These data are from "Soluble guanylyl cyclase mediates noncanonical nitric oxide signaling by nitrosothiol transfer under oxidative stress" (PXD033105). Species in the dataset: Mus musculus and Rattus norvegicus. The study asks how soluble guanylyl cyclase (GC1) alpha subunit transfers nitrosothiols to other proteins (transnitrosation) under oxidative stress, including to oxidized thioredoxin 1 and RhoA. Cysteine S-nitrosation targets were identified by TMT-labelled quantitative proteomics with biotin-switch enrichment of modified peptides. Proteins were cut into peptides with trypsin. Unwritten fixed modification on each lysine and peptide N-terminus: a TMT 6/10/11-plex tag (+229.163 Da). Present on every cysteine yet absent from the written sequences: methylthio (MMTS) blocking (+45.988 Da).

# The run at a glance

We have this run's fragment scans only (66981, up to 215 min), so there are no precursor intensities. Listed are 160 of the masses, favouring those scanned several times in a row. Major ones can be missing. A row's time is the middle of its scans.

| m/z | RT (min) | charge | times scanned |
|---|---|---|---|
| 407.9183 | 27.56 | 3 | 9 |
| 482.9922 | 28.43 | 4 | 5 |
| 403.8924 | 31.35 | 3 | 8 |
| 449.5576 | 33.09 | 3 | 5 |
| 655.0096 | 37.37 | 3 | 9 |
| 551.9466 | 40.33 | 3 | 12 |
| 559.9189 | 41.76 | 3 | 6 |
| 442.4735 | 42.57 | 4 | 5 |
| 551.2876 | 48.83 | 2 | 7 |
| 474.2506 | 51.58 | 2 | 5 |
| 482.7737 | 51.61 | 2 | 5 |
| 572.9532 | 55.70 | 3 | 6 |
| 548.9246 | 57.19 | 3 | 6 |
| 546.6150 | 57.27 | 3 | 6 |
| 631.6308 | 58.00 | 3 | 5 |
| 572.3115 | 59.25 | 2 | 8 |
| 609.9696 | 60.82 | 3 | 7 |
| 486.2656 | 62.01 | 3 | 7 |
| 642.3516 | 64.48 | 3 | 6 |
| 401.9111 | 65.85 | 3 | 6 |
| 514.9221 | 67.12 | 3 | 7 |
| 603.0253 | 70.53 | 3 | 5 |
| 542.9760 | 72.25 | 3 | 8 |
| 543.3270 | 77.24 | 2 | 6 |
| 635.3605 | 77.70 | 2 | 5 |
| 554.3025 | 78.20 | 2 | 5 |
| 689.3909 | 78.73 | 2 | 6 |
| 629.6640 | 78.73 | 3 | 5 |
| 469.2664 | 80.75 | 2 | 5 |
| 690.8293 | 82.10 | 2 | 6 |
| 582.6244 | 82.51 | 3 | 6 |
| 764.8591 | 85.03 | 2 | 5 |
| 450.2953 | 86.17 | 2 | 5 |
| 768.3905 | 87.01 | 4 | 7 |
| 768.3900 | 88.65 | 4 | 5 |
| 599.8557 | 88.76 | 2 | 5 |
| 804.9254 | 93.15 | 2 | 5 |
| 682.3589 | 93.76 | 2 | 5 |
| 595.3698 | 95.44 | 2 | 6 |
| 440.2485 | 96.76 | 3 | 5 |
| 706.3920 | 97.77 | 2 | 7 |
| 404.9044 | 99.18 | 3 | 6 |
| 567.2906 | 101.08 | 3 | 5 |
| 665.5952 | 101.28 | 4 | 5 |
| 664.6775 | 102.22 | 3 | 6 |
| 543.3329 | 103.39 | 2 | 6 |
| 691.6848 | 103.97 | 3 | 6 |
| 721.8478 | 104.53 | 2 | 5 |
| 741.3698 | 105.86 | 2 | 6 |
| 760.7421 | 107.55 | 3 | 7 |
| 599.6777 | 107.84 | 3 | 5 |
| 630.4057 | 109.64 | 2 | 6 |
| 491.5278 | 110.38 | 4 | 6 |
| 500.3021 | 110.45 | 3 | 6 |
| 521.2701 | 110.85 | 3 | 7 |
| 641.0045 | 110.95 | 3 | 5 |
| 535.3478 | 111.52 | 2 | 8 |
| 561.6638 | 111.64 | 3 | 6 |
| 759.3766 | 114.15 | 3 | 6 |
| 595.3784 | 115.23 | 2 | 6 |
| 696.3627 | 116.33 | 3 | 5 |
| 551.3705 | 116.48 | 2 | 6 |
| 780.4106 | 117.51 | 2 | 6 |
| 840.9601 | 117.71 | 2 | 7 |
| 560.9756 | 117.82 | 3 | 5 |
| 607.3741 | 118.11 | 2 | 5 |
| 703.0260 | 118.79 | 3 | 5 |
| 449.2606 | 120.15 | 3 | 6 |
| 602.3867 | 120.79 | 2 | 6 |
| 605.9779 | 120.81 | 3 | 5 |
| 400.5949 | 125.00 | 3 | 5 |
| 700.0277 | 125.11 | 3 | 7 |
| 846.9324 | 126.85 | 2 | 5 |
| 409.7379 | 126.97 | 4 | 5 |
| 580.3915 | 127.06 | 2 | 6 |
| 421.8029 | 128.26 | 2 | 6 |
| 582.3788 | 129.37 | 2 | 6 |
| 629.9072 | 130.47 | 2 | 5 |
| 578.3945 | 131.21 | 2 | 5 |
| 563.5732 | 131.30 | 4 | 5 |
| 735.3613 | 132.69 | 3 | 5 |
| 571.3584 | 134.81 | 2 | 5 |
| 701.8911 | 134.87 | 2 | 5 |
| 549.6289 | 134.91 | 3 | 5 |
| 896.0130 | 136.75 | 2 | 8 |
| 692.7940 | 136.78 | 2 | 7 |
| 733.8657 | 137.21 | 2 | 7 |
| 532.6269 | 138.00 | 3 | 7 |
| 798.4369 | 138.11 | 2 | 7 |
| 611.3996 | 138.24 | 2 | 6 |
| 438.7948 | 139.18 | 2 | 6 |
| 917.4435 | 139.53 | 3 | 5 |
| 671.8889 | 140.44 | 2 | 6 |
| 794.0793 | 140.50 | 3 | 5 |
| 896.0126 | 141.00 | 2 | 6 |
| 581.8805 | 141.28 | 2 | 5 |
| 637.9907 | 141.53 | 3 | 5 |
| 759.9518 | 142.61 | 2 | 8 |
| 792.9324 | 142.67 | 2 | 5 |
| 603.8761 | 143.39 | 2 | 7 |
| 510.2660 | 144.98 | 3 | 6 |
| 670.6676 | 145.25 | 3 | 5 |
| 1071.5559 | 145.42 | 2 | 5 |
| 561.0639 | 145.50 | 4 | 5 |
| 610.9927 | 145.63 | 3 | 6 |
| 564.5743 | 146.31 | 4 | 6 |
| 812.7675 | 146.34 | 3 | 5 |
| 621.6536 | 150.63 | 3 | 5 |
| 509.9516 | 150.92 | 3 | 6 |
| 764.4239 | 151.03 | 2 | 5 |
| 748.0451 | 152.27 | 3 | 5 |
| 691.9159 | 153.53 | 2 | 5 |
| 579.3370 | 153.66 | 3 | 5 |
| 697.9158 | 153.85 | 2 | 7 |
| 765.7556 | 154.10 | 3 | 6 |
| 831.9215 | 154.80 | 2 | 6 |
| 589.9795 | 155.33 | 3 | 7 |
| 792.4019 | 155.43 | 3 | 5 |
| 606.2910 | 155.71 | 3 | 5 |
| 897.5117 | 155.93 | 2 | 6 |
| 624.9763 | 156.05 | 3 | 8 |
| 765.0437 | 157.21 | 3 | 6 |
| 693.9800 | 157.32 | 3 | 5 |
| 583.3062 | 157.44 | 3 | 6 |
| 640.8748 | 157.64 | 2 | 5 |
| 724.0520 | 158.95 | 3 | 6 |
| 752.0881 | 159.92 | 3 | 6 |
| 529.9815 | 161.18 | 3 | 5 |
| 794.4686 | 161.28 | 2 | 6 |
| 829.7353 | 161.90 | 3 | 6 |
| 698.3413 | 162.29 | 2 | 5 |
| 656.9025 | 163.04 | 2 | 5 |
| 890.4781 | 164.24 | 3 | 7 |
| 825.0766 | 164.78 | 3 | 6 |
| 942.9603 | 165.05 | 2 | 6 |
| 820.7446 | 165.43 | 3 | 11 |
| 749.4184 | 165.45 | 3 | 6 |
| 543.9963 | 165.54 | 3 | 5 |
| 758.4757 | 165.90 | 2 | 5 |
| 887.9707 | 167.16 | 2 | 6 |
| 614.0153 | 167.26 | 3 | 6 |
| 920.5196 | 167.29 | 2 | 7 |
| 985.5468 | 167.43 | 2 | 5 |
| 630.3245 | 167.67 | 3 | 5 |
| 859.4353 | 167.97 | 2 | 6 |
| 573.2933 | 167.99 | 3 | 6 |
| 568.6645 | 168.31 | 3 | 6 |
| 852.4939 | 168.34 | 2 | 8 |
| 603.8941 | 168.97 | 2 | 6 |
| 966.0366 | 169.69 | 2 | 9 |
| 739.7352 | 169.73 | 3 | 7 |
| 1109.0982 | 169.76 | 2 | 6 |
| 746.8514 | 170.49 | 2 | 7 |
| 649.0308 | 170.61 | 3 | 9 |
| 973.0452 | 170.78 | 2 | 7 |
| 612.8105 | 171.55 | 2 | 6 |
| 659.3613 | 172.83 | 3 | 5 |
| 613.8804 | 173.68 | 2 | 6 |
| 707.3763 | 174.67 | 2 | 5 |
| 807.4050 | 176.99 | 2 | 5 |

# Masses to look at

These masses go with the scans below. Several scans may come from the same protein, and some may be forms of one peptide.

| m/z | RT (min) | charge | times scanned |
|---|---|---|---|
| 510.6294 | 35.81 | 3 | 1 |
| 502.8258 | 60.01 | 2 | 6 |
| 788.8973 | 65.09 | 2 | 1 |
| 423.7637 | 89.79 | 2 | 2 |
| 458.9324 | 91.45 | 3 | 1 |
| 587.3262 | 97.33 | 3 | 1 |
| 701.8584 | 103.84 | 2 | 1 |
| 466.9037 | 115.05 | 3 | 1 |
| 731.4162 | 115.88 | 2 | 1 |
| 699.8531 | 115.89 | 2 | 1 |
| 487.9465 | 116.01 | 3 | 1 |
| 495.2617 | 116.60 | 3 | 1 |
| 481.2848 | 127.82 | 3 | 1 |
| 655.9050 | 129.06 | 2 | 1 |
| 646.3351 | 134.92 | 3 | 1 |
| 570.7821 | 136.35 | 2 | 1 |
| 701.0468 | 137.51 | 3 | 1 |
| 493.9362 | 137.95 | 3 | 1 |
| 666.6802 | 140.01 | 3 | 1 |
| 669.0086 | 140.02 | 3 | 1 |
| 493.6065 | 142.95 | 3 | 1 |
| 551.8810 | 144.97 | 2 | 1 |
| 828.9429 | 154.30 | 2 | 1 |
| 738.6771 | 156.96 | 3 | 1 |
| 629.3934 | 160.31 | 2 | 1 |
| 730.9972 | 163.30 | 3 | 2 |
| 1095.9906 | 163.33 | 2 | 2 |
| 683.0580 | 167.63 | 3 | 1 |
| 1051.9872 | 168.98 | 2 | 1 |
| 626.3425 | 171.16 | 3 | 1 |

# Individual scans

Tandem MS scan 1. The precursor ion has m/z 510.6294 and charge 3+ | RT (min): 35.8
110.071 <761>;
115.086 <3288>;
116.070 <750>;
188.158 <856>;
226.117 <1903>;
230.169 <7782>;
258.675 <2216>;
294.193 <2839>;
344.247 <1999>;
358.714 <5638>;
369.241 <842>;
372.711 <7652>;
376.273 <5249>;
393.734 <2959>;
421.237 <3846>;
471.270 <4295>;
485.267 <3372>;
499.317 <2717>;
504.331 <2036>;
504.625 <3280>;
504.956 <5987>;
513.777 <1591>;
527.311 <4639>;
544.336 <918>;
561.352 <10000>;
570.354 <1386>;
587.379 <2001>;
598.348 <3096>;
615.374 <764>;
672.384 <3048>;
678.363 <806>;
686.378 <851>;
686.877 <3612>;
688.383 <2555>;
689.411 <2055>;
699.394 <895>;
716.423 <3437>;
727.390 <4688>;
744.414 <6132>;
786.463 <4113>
Assignment: RGTAEPQGQK (confidence 99%)
Peak annotations:
m/z 376.273: y1
m/z 504.331: y2
m/z 561.352: y3
m/z 689.411: y4
m/z 786.463: y5
m/z 393.734: y5++
m/z 544.336: b3
m/z 615.374: b4
m/z 744.414: b5
m/z 372.711: b5++
m/z 421.237: b6++
m/z 485.267: b7++
m/z 513.777: b8++
m/z 672.384: y4-NH3
m/z 527.311: b3-NH3
m/z 598.348: b4-NH3
m/z 727.390: b5-NH3
m/z 587.379: a4
m/z 716.423: a5
m/z 504.625: prec-H2O+++
m/z 504.956: prec-NH3+++
m/z 226.117: int PQ
m/z 230.169: whole tag

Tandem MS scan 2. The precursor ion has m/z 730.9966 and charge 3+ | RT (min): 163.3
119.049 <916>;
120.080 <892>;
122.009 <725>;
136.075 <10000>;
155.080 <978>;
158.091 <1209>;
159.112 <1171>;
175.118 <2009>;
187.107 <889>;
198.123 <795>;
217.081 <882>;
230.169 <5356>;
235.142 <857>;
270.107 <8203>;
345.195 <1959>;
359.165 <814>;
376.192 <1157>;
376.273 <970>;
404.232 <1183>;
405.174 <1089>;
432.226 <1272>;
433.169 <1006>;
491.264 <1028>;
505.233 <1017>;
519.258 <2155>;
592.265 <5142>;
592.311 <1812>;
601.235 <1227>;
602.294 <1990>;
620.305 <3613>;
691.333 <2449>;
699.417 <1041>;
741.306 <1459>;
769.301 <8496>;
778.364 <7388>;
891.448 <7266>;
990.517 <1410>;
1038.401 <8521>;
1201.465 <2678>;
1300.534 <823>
Assignment: DSSTCPGDYVLSVSENSR (confidence 99%)
Peak annotations:
m/z 175.118: y1
m/z 376.192: y3
m/z 505.233: y4
m/z 592.265: y5
m/z 691.333: y6
m/z 778.364: y7
m/z 891.448: y8
m/z 990.517: y9
m/z 345.195: b1
m/z 432.226: b2
m/z 519.258: b3
m/z 620.305: b4
m/z 769.301: b5
m/z 1038.401: b8
m/z 1201.465: b9
m/z 1300.534: b10
m/z 158.091: y1-NH3
m/z 359.165: y3-NH3
m/z 602.294: b4-H2O
m/z 404.232: a2
m/z 491.264: a3
m/z 592.311: a4
m/z 741.306: a5
m/z 155.080: int PG
m/z 159.112: int SV-CO
m/z 187.107: int SV
m/z 217.081: int SE
m/z 270.107: int PGD
m/z 433.169: int PGDY
m/z 136.075: imm Y
m/z 230.169: whole tag

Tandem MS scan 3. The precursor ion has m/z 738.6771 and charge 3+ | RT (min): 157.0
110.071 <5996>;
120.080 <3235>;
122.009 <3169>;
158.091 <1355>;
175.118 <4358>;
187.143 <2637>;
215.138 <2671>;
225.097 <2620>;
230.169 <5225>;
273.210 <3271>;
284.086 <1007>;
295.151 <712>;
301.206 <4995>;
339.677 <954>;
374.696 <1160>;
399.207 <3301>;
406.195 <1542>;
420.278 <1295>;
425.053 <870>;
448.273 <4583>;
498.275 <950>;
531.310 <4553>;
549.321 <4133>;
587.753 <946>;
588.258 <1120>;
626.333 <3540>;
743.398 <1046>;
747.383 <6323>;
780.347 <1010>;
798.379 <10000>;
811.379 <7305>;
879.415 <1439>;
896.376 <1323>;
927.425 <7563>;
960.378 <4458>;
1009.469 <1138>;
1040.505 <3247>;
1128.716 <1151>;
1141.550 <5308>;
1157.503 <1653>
Assignment: AFTM[Oxidation]DCITLEGDQVSHR (confidence 99%)
Peak annotations:
m/z 175.118: y1
m/z 399.207: y3
m/z 498.275: y4
m/z 626.333: y5
m/z 798.379: y7
m/z 927.425: y8
m/z 1040.505: y9
m/z 1141.550: y10
m/z 301.206: b1
m/z 448.273: b2
m/z 549.321: b3
m/z 811.379: b5
m/z 960.378: b6
m/z 158.091: y1-NH3
m/z 295.151: y2-NH3
m/z 531.310: b3-H2O
m/z 747.383: b5-CH4SO
m/z 896.376: b6-CH4SO
m/z 1009.469: b7-CH4SO
m/z 273.210: a1
m/z 420.278: a2
m/z 187.143: int IT-CO
m/z 215.138: int IT
m/z 225.097: int SH
m/z 110.071: imm H
m/z 120.080: imm F
m/z 230.169: whole tag

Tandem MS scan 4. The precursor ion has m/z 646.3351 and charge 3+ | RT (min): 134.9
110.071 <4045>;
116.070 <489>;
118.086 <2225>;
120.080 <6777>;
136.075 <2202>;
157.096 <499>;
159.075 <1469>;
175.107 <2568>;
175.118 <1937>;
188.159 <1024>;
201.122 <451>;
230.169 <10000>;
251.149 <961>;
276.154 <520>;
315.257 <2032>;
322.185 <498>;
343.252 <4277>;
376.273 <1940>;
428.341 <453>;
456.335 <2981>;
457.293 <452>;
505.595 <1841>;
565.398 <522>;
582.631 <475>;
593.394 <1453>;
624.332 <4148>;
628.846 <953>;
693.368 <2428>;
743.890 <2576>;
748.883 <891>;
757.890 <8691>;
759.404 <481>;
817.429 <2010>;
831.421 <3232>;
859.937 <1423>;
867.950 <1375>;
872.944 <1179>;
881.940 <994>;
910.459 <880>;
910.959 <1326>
Assignment: LLHYNRTEEEFTGV (confidence 99%)
Peak annotations:
m/z 118.086: y1
m/z 175.107: y2
m/z 276.154: y3
m/z 343.252: b1
m/z 456.335: b2
m/z 593.394: b3
m/z 628.846: b8++
m/z 693.368: b9++
m/z 757.890: b10++
m/z 831.421: b11++
m/z 881.940: b12++
m/z 910.459: b13++
m/z 157.096: y2-H2O
m/z 748.883: b10-H2O++
m/z 872.944: b12-H2O++
m/z 315.257: a1
m/z 428.341: a2
m/z 565.398: a3
m/z 159.075: int TG
m/z 251.149: int LH
m/z 110.071: imm H
m/z 120.080: imm F
m/z 136.075: imm Y
m/z 230.169: whole tag
m/z 910.959: b13++ M+1

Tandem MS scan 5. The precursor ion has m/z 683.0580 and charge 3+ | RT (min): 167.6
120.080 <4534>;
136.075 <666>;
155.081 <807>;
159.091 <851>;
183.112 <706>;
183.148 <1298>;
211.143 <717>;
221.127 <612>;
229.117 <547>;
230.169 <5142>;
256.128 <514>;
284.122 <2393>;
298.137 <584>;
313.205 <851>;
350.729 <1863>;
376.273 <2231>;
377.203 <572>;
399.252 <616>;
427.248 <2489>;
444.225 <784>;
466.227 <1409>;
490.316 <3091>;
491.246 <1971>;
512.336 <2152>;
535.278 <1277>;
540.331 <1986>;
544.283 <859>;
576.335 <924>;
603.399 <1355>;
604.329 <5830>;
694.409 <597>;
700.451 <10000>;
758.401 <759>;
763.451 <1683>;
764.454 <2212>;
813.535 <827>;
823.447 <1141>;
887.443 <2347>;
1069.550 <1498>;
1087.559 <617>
Assignment: M[Oxidation]NLPGEVTFLPLNK (confidence 99%)
Peak annotations:
m/z 376.273: y1
m/z 490.316: y2
m/z 603.399: y3
m/z 700.451: y4
m/z 350.729: y4++
m/z 813.535: y5
m/z 377.203: b1
m/z 491.246: b2
m/z 604.329: b3
m/z 758.401: b5
m/z 887.443: b6
m/z 1087.559: b8
m/z 427.248: b2-CH4SO
m/z 540.331: b3-CH4SO
m/z 694.409: b5-CH4SO
m/z 823.447: b6-CH4SO
m/z 1069.550: b8-H2O
m/z 576.335: a3
m/z 155.081: int PG
m/z 183.148: int LP-CO
m/z 211.143: int LP
m/z 229.117: int EV
m/z 284.122: int PGE
m/z 120.080: imm F
m/z 230.169: whole tag

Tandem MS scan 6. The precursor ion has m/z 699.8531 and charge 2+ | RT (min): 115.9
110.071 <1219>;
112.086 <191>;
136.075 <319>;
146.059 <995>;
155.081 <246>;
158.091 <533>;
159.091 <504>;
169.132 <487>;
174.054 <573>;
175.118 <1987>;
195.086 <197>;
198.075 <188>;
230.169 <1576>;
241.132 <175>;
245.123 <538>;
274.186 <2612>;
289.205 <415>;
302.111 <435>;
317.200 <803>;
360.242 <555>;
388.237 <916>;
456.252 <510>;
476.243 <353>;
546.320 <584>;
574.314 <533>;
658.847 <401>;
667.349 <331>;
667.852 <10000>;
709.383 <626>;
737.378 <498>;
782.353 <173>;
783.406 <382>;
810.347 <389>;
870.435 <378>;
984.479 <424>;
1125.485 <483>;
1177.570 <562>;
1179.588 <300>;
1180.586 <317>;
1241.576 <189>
Assignment: SAWYM[Oxidation]GPVSR (confidence 99%)
Peak annotations:
m/z 175.118: y1
m/z 317.200: b1
m/z 388.237: b2
m/z 574.314: b3
m/z 737.378: b4
m/z 158.091: y1-NH3
m/z 245.123: y2-NH3
m/z 289.205: a1
m/z 360.242: a2
m/z 546.320: a3
m/z 709.383: a4
m/z 667.852: prec-CH4SO++
m/z 112.086: imm R-NH3
m/z 136.075: imm Y
m/z 159.091: imm W
m/z 230.169: whole tag

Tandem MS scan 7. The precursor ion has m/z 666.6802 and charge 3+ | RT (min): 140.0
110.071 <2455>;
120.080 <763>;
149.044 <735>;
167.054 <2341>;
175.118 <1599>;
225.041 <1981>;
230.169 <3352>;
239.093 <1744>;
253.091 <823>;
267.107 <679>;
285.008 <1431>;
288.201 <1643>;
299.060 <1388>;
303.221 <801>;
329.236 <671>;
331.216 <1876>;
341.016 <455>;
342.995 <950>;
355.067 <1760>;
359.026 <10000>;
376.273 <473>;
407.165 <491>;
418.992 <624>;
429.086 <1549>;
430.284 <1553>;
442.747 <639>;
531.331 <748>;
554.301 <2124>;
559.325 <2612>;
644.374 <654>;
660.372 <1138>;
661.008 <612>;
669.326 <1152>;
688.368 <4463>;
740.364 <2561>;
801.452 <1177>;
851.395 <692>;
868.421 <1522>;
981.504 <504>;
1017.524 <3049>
Assignment: TVEELTDLQADHELR (confidence 99%)
Peak annotations:
m/z 175.118: y1
m/z 288.201: y2
m/z 554.301: y4
m/z 669.326: y5
m/z 740.364: y6
m/z 868.421: y7
m/z 981.504: y8
m/z 331.216: b1
m/z 430.284: b2
m/z 559.325: b3
m/z 688.368: b4
m/z 801.452: b5
m/z 1017.524: b7
m/z 851.395: y7-NH3
m/z 303.221: a1
m/z 531.331: a3
m/z 660.372: a4
m/z 661.008: prec-NH3+++
m/z 253.091: int DH
m/z 267.107: int HE
m/z 110.071: imm H
m/z 230.169: whole tag

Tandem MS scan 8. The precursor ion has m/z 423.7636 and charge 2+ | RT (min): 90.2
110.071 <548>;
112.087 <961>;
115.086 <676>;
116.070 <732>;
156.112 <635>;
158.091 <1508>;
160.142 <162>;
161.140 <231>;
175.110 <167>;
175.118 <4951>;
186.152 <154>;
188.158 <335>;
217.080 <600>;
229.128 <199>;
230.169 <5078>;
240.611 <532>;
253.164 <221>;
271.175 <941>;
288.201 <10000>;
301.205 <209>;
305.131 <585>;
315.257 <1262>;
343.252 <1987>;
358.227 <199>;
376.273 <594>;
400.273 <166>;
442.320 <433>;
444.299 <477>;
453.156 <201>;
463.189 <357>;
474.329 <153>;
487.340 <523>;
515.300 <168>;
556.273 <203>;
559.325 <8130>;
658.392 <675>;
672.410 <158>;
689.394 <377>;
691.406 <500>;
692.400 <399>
Assignment: unidentified

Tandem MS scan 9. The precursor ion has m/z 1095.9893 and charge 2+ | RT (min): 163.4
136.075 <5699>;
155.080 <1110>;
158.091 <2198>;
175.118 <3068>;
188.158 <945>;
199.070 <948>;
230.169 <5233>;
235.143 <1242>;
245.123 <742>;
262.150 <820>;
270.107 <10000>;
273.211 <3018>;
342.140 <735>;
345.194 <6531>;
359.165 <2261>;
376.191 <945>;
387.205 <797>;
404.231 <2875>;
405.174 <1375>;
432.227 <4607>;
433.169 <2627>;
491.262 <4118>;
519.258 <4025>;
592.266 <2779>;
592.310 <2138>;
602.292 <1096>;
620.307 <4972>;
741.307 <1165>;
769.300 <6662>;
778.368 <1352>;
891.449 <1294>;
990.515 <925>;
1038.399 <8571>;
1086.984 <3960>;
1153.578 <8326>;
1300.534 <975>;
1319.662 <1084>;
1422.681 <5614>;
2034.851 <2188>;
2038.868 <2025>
The same neutral mass as scan 2, at another charge and at about the same time. Recurring here: that scan's b8, b10, y1, y3, y5, y7, y8 and y9.
Assignment: DSSTCPGDYVLSVSENSR (confidence 99%)
Peak annotations:
m/z 175.118: y1
m/z 262.150: y2
m/z 376.191: y3
m/z 592.266: y5
m/z 778.368: y7
m/z 891.449: y8
m/z 990.515: y9
m/z 1153.578: y10
m/z 1422.681: y13
m/z 345.194: b1
m/z 432.227: b2
m/z 519.258: b3
m/z 620.307: b4
m/z 769.300: b5
m/z 1038.399: b8
m/z 1300.534: b10
m/z 158.091: y1-NH3
m/z 245.123: y2-NH3
m/z 359.165: y3-NH3
m/z 602.292: b4-H2O
m/z 404.231: a2
m/z 491.262: a3
m/z 592.310: a4
m/z 741.307: a5
m/z 1086.984: prec-H2O++
m/z 155.080: int PG
m/z 270.107: int PGD
m/z 433.169: int PGDY
m/z 136.075: imm Y
m/z 230.169: whole tag

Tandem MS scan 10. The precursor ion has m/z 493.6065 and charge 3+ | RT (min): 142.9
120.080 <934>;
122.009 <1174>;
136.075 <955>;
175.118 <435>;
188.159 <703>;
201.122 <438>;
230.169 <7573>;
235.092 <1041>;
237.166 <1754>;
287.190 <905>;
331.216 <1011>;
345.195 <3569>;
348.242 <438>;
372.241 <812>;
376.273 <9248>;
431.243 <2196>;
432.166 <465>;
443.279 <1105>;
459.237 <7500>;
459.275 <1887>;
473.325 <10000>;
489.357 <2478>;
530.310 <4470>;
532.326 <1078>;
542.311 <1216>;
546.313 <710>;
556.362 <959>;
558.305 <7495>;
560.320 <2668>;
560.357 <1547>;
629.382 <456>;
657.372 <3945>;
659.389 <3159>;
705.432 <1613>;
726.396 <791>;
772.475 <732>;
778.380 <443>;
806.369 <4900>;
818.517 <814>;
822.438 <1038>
Assignment: DNVVCLSPK (confidence 99%)
Peak annotations:
m/z 376.273: y1
m/z 473.325: y2
m/z 237.166: y2++
m/z 560.357: y3
m/z 822.438: y5
m/z 345.195: b1
m/z 459.237: b2
m/z 558.305: b3
m/z 657.372: b4
m/z 806.369: b5
m/z 431.243: a2
m/z 530.310: a3
m/z 629.382: a4
m/z 201.122: int LS
m/z 230.169: whole tag
Another precursor seems to contribute: TQTVLSELK [z=3] - b2 459.275, y2 489.357, b3 560.320, b4 659.389, y4 705.432, b5 772.475, y5 818.517

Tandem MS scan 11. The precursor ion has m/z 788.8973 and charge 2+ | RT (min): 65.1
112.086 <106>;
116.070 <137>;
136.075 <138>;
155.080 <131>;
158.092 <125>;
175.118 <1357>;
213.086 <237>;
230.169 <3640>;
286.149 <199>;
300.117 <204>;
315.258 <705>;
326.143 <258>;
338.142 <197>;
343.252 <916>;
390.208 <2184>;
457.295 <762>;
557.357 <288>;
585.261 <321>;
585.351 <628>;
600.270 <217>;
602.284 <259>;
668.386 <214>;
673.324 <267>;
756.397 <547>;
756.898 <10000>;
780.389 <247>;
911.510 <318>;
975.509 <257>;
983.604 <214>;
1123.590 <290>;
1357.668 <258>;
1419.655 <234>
Assignment: INQM[Oxidation]ATAPDSQR (confidence 99%)
Peak annotations:
m/z 175.118: y1
m/z 390.208: y3
m/z 602.284: y5
m/z 673.324: y6
m/z 343.252: b1
m/z 457.295: b2
m/z 585.351: b3
m/z 975.509: b7
m/z 158.092: y1-NH3
m/z 286.149: y2-NH3
m/z 585.261: y5-NH3
m/z 668.386: b4-CH4SO
m/z 911.510: b7-CH4SO
m/z 1123.590: b9-CH4SO
m/z 315.258: a1
m/z 557.357: a3
m/z 756.898: prec-CH4SO++
m/z 780.389: prec-NH3++
m/z 300.117: int PDS
m/z 112.086: imm R-NH3
m/z 230.169: whole tag

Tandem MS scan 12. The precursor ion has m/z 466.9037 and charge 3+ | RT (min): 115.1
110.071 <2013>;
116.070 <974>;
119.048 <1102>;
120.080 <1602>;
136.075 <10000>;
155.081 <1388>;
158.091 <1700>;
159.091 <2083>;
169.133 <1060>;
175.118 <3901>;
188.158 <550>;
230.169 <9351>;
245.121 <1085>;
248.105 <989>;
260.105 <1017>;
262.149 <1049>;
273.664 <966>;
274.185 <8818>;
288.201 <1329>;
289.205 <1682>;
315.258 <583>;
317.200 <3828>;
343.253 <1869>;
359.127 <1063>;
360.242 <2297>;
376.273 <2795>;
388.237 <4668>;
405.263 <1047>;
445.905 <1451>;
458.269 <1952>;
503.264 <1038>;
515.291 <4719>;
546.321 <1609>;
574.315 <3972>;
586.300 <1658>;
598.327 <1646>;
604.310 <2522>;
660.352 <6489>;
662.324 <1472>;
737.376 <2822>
Same neutral mass as scan 6, in a different charge state. Shared peaks include scan 6's b1, b2, b3, b4 and y1.
Assignment: SAWYM[Oxidation]GPVSR (confidence 99%)
Peak annotations:
m/z 175.118: y1
m/z 262.149: y2
m/z 458.269: y4
m/z 515.291: y5
m/z 662.324: y6
m/z 317.200: b1
m/z 388.237: b2
m/z 574.315: b3
m/z 737.376: b4
m/z 158.091: y1-NH3
m/z 245.121: y2-NH3
m/z 598.327: y6-CH4SO
m/z 289.205: a1
m/z 360.242: a2
m/z 546.321: a3
m/z 155.081: int GP
m/z 136.075: imm Y
m/z 159.091: imm W
m/z 230.169: whole tag

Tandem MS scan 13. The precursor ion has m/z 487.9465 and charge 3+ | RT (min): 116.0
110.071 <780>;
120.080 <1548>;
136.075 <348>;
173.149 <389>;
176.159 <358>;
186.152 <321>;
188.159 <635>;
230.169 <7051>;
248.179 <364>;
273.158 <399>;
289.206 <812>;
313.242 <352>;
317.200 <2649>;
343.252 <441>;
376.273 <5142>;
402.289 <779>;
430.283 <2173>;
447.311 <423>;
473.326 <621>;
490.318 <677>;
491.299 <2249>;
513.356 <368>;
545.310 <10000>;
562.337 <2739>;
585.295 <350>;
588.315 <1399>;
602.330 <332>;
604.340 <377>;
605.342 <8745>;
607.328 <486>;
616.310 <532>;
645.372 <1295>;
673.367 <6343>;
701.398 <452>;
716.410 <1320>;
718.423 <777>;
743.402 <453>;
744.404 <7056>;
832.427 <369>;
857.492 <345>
Assignment: SLDQAINDK (confidence 99%)
Peak annotations:
m/z 376.273: y1
m/z 491.299: y2
m/z 605.342: y3
m/z 718.423: y4
m/z 317.200: b1
m/z 430.283: b2
m/z 545.310: b3
m/z 673.367: b4
m/z 744.404: b5
m/z 857.492: b6
m/z 588.315: y3-NH3
m/z 701.398: y4-NH3
m/z 289.206: a1
m/z 402.289: a2
m/z 645.372: a4
m/z 716.410: a5
m/z 230.169: whole tag

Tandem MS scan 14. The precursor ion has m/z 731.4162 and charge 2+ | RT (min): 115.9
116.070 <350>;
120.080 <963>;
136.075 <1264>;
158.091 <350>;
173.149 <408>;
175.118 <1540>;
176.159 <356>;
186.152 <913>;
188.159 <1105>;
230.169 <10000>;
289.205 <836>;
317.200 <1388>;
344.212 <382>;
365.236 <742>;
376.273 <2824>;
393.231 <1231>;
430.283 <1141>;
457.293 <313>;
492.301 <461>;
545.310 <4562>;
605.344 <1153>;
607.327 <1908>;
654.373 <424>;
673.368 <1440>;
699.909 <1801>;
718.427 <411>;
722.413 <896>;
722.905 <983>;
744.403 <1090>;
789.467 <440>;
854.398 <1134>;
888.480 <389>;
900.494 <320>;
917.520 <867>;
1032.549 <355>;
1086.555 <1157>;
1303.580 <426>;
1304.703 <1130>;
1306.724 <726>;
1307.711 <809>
Same neutral mass as scan 13, at another charge and at about the same time. Recurring here: that scan's b1, b2, b3, b4, b5, y1, y3 and y4.
Assignment: SLDQAINDK (confidence 99%)
Peak annotations:
m/z 376.273: y1
m/z 605.344: y3
m/z 718.427: y4
m/z 789.467: y5
m/z 917.520: y6
m/z 1032.549: y7
m/z 317.200: b1
m/z 430.283: b2
m/z 545.310: b3
m/z 673.368: b4
m/z 744.403: b5
m/z 1086.555: b8
m/z 900.494: y6-NH3
m/z 289.205: a1
m/z 722.413: prec-H2O++
m/z 722.905: prec-NH3++
m/z 230.169: whole tag

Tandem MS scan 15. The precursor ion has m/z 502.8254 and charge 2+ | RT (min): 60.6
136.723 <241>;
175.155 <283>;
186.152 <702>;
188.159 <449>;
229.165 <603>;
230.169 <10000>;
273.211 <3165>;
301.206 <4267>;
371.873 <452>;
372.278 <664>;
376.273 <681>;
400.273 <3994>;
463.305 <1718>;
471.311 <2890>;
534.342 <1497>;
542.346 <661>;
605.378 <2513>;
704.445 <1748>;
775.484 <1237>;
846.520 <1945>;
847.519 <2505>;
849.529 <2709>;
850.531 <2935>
Assignment: unknown

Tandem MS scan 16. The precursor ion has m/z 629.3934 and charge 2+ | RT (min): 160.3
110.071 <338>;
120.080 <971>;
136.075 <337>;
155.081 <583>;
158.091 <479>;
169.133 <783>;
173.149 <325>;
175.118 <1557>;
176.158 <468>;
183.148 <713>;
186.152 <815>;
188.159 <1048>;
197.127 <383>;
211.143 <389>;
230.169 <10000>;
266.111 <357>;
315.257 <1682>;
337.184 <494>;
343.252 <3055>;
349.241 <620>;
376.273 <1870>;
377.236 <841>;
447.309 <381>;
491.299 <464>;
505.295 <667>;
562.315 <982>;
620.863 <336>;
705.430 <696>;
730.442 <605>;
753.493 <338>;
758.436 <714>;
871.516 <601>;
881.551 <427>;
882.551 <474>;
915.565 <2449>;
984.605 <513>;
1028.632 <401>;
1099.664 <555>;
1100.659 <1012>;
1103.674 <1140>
Assignment: FQGPVLLVR (confidence 99%)
Peak annotations:
m/z 175.118: y1
m/z 753.493: y7
m/z 881.551: y8
m/z 377.236: b1
m/z 505.295: b2
m/z 562.315: b3
m/z 758.436: b5
m/z 871.516: b6
m/z 984.605: b7
m/z 158.091: y1-NH3
m/z 349.241: a1
m/z 730.442: a5
m/z 120.080: imm F
m/z 230.169: whole tag
m/z 882.551: y8 M+1

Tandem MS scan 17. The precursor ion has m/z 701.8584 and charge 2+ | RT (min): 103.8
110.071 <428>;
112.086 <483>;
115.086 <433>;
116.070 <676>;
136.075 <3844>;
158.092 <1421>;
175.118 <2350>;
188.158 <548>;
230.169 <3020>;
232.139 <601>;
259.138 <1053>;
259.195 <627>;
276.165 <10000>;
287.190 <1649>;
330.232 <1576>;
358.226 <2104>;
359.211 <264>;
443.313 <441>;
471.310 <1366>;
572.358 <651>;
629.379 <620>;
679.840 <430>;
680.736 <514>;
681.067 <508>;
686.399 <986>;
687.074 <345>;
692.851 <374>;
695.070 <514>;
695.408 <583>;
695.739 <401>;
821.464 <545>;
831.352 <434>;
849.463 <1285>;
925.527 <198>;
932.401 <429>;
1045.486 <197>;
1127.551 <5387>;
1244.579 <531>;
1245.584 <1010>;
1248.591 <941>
Assignment: GALTGGYYDTR (confidence 99%)
Peak annotations:
m/z 175.118: y1
m/z 276.165: y2
m/z 831.352: y7
m/z 932.401: y8
m/z 1045.486: y9
m/z 287.190: b1
m/z 358.226: b2
m/z 471.310: b3
m/z 572.358: b4
m/z 629.379: b5
m/z 686.399: b6
m/z 849.463: b7
m/z 1127.551: b9
m/z 158.092: y1-NH3
m/z 259.138: y2-NH3
m/z 259.195: a1
m/z 330.232: a2
m/z 443.313: a3
m/z 821.464: a7
m/z 692.851: prec-H2O++
m/z 112.086: imm R-NH3
m/z 136.075: imm Y
m/z 230.169: whole tag

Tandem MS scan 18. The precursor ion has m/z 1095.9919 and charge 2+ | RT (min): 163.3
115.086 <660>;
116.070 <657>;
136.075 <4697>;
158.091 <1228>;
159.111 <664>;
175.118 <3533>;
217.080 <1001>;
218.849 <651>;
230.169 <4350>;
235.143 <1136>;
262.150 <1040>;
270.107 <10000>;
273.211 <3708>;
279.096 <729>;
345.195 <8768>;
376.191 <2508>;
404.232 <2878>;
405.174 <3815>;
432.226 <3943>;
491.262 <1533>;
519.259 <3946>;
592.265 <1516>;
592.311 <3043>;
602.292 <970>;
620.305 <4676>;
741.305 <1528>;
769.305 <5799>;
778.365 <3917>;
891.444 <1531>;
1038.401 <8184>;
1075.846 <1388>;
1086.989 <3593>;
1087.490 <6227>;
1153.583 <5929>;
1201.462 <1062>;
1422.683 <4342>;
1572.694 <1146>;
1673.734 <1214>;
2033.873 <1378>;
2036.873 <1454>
Same neutral mass as scan 2, at another charge and at about the same time. The peaks in common include that scan's b5, b8, b9, y1, y3, y5, y7 and y8.
Assignment: DSSTCPGDYVLSVSENSR (confidence 99%)
Peak annotations:
m/z 175.118: y1
m/z 262.150: y2
m/z 376.191: y3
m/z 592.265: y5
m/z 778.365: y7
m/z 891.444: y8
m/z 1153.583: y10
m/z 1422.683: y13
m/z 345.195: b1
m/z 432.226: b2
m/z 519.259: b3
m/z 620.305: b4
m/z 769.305: b5
m/z 1038.401: b8
m/z 1201.462: b9
m/z 158.091: y1-NH3
m/z 602.292: b4-H2O
m/z 404.232: a2
m/z 491.262: a3
m/z 592.311: a4
m/z 741.305: a5
m/z 1086.989: prec-H2O++
m/z 217.080: int SE
m/z 270.107: int PGD
m/z 279.096: int DY
m/z 136.075: imm Y
m/z 230.169: whole tag
m/z 1087.490: prec-H2O++ M+1

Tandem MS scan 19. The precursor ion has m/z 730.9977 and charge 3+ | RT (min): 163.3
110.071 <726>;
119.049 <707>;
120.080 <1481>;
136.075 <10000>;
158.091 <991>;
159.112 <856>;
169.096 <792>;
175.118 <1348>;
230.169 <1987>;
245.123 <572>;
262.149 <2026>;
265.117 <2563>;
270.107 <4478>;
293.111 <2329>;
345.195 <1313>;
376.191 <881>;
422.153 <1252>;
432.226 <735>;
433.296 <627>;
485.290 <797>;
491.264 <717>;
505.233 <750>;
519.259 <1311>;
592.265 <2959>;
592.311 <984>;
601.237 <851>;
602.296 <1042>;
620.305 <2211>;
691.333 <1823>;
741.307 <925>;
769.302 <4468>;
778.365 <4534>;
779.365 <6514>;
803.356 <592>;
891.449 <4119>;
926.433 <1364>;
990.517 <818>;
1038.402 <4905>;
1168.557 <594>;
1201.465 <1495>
Same neutral mass as scan 18, in a different charge state and at about the same time. The peaks in common include scan 18's b8, b9, y1, y2, y3, y5, y7 and y8.
Assignment: DSSTCPGDYVLSVSENSR (confidence 99%)
Peak annotations:
m/z 175.118: y1
m/z 262.149: y2
m/z 376.191: y3
m/z 505.233: y4
m/z 592.265: y5
m/z 691.333: y6
m/z 778.365: y7
m/z 891.449: y8
m/z 990.517: y9
m/z 345.195: b1
m/z 432.226: b2
m/z 519.259: b3
m/z 620.305: b4
m/z 769.302: b5
m/z 1038.402: b8
m/z 1201.465: b9
m/z 158.091: y1-NH3
m/z 245.123: y2-NH3
m/z 602.296: b4-H2O
m/z 491.264: a3
m/z 592.311: a4
m/z 741.307: a5
m/z 270.107: int PGD
m/z 136.075: imm Y
m/z 230.169: whole tag

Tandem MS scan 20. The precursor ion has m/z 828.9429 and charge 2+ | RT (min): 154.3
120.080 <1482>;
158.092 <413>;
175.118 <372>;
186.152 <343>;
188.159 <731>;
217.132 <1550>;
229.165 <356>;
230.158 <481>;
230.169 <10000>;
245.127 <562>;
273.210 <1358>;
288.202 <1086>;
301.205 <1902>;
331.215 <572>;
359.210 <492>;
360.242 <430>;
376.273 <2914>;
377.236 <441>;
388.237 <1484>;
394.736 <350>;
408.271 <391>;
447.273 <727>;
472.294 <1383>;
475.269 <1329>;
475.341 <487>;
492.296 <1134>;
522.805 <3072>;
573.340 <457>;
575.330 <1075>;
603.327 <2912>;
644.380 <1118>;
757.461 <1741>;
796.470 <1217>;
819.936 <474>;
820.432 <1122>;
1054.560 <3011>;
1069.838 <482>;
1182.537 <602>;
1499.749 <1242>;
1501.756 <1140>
Assignment: ASSQPFCSVVK (confidence 99%)
Peak annotations:
m/z 376.273: y1
m/z 475.341: y2
m/z 1054.560: y7
m/z 301.205: b1
m/z 388.237: b2
m/z 475.269: b3
m/z 603.327: b4
m/z 1182.537: b9
m/z 273.210: a1
m/z 360.242: a2
m/z 447.273: a3
m/z 575.330: a4
m/z 819.936: prec-H2O++
m/z 820.432: prec-NH3++
m/z 120.080: imm F
m/z 230.169: whole tag

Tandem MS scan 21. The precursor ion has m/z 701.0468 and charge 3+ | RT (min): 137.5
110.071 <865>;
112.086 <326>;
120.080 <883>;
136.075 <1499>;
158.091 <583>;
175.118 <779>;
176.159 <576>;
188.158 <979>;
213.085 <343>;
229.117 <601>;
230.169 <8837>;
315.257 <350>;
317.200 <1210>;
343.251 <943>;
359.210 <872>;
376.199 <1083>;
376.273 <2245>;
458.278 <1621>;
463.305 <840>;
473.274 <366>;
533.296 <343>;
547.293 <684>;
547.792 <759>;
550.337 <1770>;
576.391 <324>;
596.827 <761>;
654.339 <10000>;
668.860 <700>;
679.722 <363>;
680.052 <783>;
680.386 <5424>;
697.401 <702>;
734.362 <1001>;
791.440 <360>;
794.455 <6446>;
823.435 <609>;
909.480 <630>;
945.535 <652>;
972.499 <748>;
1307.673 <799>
Assignment: SYRDQTIVDPFSSK (confidence 99%)
Peak annotations:
m/z 376.273: y1
m/z 463.305: y2
m/z 550.337: y3
m/z 697.401: y4
m/z 794.455: y5
m/z 909.480: y6
m/z 317.200: b1
m/z 376.199: b4++
m/z 547.293: b7++
m/z 596.827: b8++
m/z 1307.673: b9
m/z 654.339: b9++
m/z 734.362: b4-NH3
m/z 213.085: int DP
m/z 112.086: imm R-NH3
m/z 120.080: imm F
m/z 136.075: imm Y
m/z 230.169: whole tag
m/z 547.792: b7++ M+1

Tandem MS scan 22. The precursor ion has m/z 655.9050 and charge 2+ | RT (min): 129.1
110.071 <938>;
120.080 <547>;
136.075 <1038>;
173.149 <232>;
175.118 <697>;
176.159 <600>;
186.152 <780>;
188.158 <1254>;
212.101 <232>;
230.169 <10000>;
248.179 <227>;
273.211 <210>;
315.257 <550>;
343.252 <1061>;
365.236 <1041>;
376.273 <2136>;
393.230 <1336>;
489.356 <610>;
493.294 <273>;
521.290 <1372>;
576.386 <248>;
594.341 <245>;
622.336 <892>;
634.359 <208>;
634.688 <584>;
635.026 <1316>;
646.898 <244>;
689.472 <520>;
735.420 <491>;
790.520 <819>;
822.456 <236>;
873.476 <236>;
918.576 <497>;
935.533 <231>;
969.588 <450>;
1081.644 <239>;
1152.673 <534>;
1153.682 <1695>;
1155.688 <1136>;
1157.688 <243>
Assignment: YQTLSLK (confidence 99%)
Peak annotations:
m/z 376.273: y1
m/z 489.356: y2
m/z 576.386: y3
m/z 689.472: y4
m/z 790.520: y5
m/z 918.576: y6
m/z 393.230: b1
m/z 521.290: b2
m/z 622.336: b3
m/z 735.420: b4
m/z 822.456: b5
m/z 935.533: b6
m/z 365.236: a1
m/z 493.294: a2
m/z 594.341: a3
m/z 646.898: prec-H2O++
m/z 136.075: imm Y
m/z 230.169: whole tag

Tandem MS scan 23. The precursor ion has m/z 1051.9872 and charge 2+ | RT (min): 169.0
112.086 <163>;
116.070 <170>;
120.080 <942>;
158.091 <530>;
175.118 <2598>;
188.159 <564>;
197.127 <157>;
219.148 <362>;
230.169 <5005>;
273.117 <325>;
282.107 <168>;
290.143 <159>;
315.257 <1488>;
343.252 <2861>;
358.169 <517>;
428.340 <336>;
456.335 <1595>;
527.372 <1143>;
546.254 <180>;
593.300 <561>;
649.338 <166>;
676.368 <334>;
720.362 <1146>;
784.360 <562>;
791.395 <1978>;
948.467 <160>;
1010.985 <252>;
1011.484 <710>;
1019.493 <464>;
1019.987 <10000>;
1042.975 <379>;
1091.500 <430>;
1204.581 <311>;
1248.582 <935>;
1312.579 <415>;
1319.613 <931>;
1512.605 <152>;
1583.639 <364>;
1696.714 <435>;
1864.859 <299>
Assignment: LLACDGNEIDTM[Oxidation]FVDR (confidence 99%)
Peak annotations:
m/z 175.118: y1
m/z 290.143: y2
m/z 784.360: y6
m/z 1312.579: y11
m/z 343.252: b1
m/z 456.335: b2
m/z 527.372: b3
m/z 676.368: b4
m/z 791.395: b5
m/z 1091.500: b8
m/z 1204.581: b9
m/z 1319.613: b10
m/z 158.091: y1-NH3
m/z 273.117: y2-NH3
m/z 720.362: y6-CH4SO
m/z 948.467: y8-CH4SO
m/z 1248.582: y11-CH4SO
m/z 1512.605: y13-CH4SO
m/z 1583.639: y14-CH4SO
m/z 1696.714: y15-CH4SO
m/z 1864.859: b15-CH4SO
m/z 315.257: a1
m/z 428.340: a2
m/z 1019.987: prec-CH4SO++
m/z 1042.975: prec-H2O++
m/z 112.086: imm R-NH3
m/z 120.080: imm F
m/z 230.169: whole tag

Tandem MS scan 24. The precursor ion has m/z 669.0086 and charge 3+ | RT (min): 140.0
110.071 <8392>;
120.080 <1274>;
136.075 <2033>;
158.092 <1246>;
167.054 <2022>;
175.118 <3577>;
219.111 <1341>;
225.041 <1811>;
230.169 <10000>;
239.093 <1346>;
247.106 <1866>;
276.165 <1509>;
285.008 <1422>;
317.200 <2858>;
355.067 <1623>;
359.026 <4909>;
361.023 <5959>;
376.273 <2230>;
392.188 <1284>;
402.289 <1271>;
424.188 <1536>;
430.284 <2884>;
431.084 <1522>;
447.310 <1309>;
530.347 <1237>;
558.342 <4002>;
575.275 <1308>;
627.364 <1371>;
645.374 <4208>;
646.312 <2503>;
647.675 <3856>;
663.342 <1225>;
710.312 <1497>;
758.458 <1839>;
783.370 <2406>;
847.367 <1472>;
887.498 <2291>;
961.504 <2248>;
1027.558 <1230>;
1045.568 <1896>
Assignment: SLQSLEASLHAM[Oxidation]ESTR (confidence 99%)
Peak annotations:
m/z 175.118: y1
m/z 276.165: y2
m/z 710.312: y6
m/z 847.367: y7
m/z 424.188: y7++
m/z 317.200: b1
m/z 430.284: b2
m/z 558.342: b3
m/z 645.374: b4
m/z 758.458: b5
m/z 887.498: b6
m/z 1045.568: b8
m/z 158.092: y1-NH3
m/z 575.275: y5-CH4SO
m/z 646.312: y6-CH4SO
m/z 783.370: y7-CH4SO
m/z 392.188: y7-CH4SO++
m/z 627.364: b4-H2O
m/z 1027.558: b8-H2O
m/z 402.289: a2
m/z 530.347: a3
m/z 647.675: prec-CH4SO+++
m/z 110.071: imm H
m/z 230.169: whole tag

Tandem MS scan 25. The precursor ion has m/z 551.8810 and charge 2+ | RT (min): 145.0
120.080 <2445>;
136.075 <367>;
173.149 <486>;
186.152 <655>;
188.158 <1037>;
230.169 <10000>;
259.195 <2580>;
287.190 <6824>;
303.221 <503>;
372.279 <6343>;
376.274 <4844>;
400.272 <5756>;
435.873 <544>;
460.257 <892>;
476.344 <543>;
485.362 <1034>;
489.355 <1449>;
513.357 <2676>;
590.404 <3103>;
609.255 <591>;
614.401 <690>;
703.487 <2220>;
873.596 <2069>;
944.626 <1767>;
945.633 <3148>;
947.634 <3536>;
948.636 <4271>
Assignment: unidentified

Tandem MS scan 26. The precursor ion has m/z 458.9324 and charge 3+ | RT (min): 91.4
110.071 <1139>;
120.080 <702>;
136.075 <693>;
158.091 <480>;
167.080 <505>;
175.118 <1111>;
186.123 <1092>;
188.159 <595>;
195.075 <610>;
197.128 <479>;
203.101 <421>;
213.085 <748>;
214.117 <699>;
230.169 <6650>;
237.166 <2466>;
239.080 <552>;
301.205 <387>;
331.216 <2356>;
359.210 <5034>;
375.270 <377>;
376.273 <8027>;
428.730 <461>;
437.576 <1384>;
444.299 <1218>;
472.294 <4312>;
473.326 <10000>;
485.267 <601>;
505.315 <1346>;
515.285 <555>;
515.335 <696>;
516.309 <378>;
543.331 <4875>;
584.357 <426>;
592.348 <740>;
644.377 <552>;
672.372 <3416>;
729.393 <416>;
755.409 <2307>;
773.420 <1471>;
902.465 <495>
Assignment: ELAETEPK (confidence 99%)
Peak annotations:
m/z 376.273: y1
m/z 473.326: y2
m/z 237.166: y2++
m/z 359.210: b1
m/z 472.294: b2
m/z 543.331: b3
m/z 672.372: b4
m/z 773.420: b5
m/z 902.465: b6
m/z 584.357: y3-H2O
m/z 755.409: b5-H2O
m/z 331.216: a1
m/z 444.299: a2
m/z 515.335: a3
m/z 644.377: a4
m/z 230.169: whole tag

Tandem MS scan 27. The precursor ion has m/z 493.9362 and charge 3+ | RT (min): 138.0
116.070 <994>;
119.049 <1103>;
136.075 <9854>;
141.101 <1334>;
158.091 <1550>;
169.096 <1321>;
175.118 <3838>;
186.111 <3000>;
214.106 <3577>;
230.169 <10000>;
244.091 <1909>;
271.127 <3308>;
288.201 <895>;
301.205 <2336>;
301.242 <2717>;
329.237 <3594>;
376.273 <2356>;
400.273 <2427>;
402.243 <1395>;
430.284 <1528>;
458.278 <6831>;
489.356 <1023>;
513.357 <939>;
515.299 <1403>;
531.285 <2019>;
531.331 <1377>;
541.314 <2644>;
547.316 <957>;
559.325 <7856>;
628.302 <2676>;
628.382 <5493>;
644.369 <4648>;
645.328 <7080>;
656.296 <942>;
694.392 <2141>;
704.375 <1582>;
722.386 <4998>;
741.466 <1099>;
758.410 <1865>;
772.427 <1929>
Assignment: VETYLNENLR (confidence 99%)
Peak annotations:
m/z 175.118: y1
m/z 288.201: y2
m/z 402.243: y3
m/z 531.285: y4
m/z 645.328: y5
m/z 758.410: y6
m/z 329.237: b1
m/z 458.278: b2
m/z 559.325: b3
m/z 722.386: b4
m/z 158.091: y1-NH3
m/z 628.302: y5-NH3
m/z 541.314: b3-H2O
m/z 704.375: b4-H2O
m/z 301.242: a1
m/z 430.284: a2
m/z 531.331: a3
m/z 694.392: a4
m/z 244.091: int NE
m/z 136.075: imm Y
m/z 230.169: whole tag

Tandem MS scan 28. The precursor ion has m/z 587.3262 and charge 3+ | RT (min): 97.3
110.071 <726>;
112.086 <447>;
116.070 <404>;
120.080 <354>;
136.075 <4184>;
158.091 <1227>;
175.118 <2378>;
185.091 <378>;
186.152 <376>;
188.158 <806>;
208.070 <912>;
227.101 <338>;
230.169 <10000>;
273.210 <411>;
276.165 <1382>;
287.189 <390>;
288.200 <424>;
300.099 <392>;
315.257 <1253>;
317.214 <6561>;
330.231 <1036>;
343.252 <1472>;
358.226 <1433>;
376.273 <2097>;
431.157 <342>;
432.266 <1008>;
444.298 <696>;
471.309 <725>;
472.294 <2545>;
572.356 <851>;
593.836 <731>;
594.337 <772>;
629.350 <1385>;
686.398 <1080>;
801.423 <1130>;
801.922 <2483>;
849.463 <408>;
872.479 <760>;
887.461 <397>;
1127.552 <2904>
Relative to scan 17, the neutral mass is about 357.25 Da heavier. Recurring here: scan 17's b1, b2, b3, b4, b6, b7 and b9.
Assignment: GALTGGYYDTRK (confidence 99%)
Peak annotations:
m/z 376.273: y1
m/z 317.214: y3++
m/z 287.189: b1
m/z 358.226: b2
m/z 471.309: b3
m/z 572.356: b4
m/z 686.398: b6
m/z 849.463: b7
m/z 1127.552: b9
m/z 330.231: a2
m/z 112.086: imm R-NH3
m/z 136.075: imm Y
m/z 230.169: whole tag

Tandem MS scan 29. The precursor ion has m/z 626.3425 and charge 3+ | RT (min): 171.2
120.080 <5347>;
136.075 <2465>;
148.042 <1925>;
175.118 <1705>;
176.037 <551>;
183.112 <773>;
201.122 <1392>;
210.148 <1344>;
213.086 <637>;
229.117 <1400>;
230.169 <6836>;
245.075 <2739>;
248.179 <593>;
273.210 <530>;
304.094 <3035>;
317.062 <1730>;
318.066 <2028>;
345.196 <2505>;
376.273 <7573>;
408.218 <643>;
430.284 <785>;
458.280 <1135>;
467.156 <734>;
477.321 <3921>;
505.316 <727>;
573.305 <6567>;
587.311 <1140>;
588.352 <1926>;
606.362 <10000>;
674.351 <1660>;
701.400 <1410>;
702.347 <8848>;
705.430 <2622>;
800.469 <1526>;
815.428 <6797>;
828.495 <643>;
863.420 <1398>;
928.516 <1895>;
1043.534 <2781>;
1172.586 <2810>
Assignment: DLDELLDEVETK (confidence 99%)
Peak annotations:
m/z 376.273: y1
m/z 477.321: y2
m/z 606.362: y3
m/z 705.430: y4
m/z 345.196: b1
m/z 458.280: b2
m/z 573.305: b3
m/z 702.347: b4
m/z 815.428: b5
m/z 928.516: b6
m/z 1043.534: b7
m/z 1172.586: b8
m/z 588.352: y3-H2O
m/z 430.284: a2
m/z 674.351: a4
m/z 201.122: int LD-CO
m/z 229.117: int LD
m/z 245.075: int DE
m/z 230.169: whole tag

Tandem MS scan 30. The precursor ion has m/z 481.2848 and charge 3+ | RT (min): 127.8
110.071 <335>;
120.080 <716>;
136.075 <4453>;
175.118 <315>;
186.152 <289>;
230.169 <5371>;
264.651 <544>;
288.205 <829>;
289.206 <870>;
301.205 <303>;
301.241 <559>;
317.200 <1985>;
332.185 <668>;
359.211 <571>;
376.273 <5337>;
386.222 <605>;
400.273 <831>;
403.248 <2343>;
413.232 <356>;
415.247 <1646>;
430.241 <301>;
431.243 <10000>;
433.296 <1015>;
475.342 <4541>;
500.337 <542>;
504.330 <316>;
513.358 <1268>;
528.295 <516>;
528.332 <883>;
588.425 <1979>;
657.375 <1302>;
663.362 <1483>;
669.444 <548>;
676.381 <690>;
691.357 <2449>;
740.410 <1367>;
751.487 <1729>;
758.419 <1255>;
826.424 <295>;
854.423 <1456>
Assignment: SNPYYIVK (confidence 99%)
Peak annotations:
m/z 376.273: y1
m/z 475.342: y2
m/z 588.425: y3
m/z 751.487: y4
m/z 317.200: b1
m/z 431.243: b2
m/z 528.295: b3
m/z 691.357: b4
m/z 854.423: b5
m/z 413.232: b2-H2O
m/z 289.206: a1
m/z 403.248: a2
m/z 663.362: a4
m/z 826.424: a5
m/z 136.075: imm Y
m/z 230.169: whole tag

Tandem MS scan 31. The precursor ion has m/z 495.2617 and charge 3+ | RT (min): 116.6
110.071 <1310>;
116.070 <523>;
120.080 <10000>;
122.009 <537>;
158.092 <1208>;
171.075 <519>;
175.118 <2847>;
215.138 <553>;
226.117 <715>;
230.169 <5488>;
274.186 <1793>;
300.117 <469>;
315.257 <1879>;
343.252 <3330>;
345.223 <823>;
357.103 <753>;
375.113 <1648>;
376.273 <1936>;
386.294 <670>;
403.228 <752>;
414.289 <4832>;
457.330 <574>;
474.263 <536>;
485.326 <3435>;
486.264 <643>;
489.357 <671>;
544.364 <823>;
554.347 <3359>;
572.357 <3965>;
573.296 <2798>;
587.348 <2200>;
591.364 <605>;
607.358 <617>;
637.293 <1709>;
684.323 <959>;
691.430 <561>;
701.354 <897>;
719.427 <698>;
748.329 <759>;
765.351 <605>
Assignment: LAASFQSM[Oxidation]EVR (confidence 99%)
Peak annotations:
m/z 175.118: y1
m/z 274.186: y2
m/z 403.228: y3
m/z 637.293: y5
m/z 765.351: y6
m/z 343.252: b1
m/z 414.289: b2
m/z 485.326: b3
m/z 572.357: b4
m/z 719.427: b5
m/z 158.092: y1-NH3
m/z 486.264: y4-CH4SO
m/z 573.296: y5-CH4SO
m/z 701.354: y6-CH4SO
m/z 748.329: y6-NH3
m/z 554.347: b4-H2O
m/z 315.257: a1
m/z 386.294: a2
m/z 457.330: a3
m/z 544.364: a4
m/z 691.430: a5
m/z 120.080: imm F
m/z 230.169: whole tag

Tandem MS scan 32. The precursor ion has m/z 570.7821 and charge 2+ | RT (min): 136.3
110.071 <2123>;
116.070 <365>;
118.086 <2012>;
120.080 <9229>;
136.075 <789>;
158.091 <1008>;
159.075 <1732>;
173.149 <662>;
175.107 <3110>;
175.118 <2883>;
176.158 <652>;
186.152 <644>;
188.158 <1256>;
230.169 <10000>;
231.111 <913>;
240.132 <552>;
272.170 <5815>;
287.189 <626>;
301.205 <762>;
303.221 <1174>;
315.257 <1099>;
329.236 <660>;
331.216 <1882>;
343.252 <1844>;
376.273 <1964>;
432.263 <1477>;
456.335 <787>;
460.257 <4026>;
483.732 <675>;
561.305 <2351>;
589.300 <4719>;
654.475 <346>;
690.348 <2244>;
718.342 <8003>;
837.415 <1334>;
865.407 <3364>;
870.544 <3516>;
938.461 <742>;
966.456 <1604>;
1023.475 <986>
Assignment: TEEEFTGV (confidence 99%)
Peak annotations:
m/z 118.086: y1
m/z 175.107: y2
m/z 331.216: b1
m/z 460.257: b2
m/z 589.300: b3
m/z 718.342: b4
m/z 865.407: b5
m/z 966.456: b6
m/z 1023.475: b7
m/z 303.221: a1
m/z 432.263: a2
m/z 561.305: a3
m/z 690.348: a4
m/z 837.415: a5
m/z 938.461: a6
m/z 159.075: int TG
m/z 120.080: imm F
m/z 230.169: whole tag

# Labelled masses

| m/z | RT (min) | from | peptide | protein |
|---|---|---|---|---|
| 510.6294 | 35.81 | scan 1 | RGTAEPQGQK | Abhd16a |
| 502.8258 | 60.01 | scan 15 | unknown | - |
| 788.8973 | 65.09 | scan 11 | INQM[Oxidation]ATAPDSQR | Smc3 |
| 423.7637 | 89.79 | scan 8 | unknown | - |
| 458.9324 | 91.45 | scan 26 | ELAETEPK | Smc3 |
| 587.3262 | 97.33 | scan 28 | GALTGGYYDTRK | Smc3 |
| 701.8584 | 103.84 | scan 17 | GALTGGYYDTR | Smc3 |
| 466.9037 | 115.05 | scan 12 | SAWYM[Oxidation]GPVSR | Crkl |
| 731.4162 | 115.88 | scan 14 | SLDQAINDK | Smc3 |
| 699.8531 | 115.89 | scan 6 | SAWYM[Oxidation]GPVSR | Crkl |
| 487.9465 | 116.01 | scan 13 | SLDQAINDK | Smc3 |
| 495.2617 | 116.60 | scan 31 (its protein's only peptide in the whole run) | LAASFQSM[Oxidation]EVR | Rraga (or a close relative) (rests on one peptide) |
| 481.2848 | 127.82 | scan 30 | SNPYYIVK | Smc3 |
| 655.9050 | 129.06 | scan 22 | YQTLSLK | Smc3 |
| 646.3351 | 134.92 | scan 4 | LLHYNRTEEEFTGV | Sfr1 |
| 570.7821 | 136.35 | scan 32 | TEEEFTGV | Sfr1 |
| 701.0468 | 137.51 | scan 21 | SYRDQTIVDPFSSK | Smc3 |
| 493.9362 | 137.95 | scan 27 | VETYLNENLR | Smc3 |
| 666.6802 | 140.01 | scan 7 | TVEELTDLQADHELR | Cfap418 |
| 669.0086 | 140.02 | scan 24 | SLQSLEASLHAM[Oxidation]ESTR | Smc3 |
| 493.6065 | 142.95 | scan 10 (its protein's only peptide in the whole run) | DNVVCLSPK | Nmd3 (rests on one peptide) |
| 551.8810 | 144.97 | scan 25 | unknown | - |
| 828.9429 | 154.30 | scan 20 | ASSQPFCSVVK | Sfr1 |
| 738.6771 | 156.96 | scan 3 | AFTM[Oxidation]DCITLEGDQVSHR | Smc3 |
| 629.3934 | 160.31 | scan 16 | FQGPVLLVR | Abhd16a |
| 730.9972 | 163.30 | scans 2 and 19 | DSSTCPGDYVLSVSENSR | Crkl |
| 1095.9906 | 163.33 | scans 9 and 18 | DSSTCPGDYVLSVSENSR | Crkl |
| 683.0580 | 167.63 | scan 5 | M[Oxidation]NLPGEVTFLPLNK | Smc3 |
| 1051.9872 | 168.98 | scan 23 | LLACDGNEIDTM[Oxidation]FVDR | Abhd16a |
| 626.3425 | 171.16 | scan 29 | DLDELLDEVETK | Cfap418 |

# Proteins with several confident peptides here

- Scans 1, 16 and 23: 3 peptides of Phosphatidylserine lipase ABHD16A (Abhd16a, Q6MG55, Rattus norvegicus). These scans cover residues 255-280 and 418-426 of its 558 residues.
- Scans 2, 6, 9, 12, 18 and 19: 2 peptides of Crk-like protein (Crkl, Q5U2U2, Rattus norvegicus). These scans cover residues 12-21 and 40-57 of its 303 residues.
- Scans 3, 5, 11, 13, 14, 17, 21, 22, 24, 26, 27, 28 and 30: 12 peptides of Structural maintenance of chromosomes protein 3 (Smc3, P97690, Rattus norvegicus). These scans cover residues 13-26, 133-140, 144-155, 343-350, 401-409, 579-592, 645-673, 759-774, 828-837 and 957-963 of its 1191 residues.
- Scans 4, 20 and 32: 3 peptides of Swi5-dependent recombination DNA repair protein 1 homolog (Sfr1, Q6TXG9, Rattus norvegicus). These scans cover residues 71-81 and 238-251 of its 251 residues.
- Scans 7 and 29: 2 peptides of Cilia- and flagella-associated protein 418 (Cfap418, Q6AY71, Rattus norvegicus). These scans cover residues 4-15 and 190-204 of its 210 residues.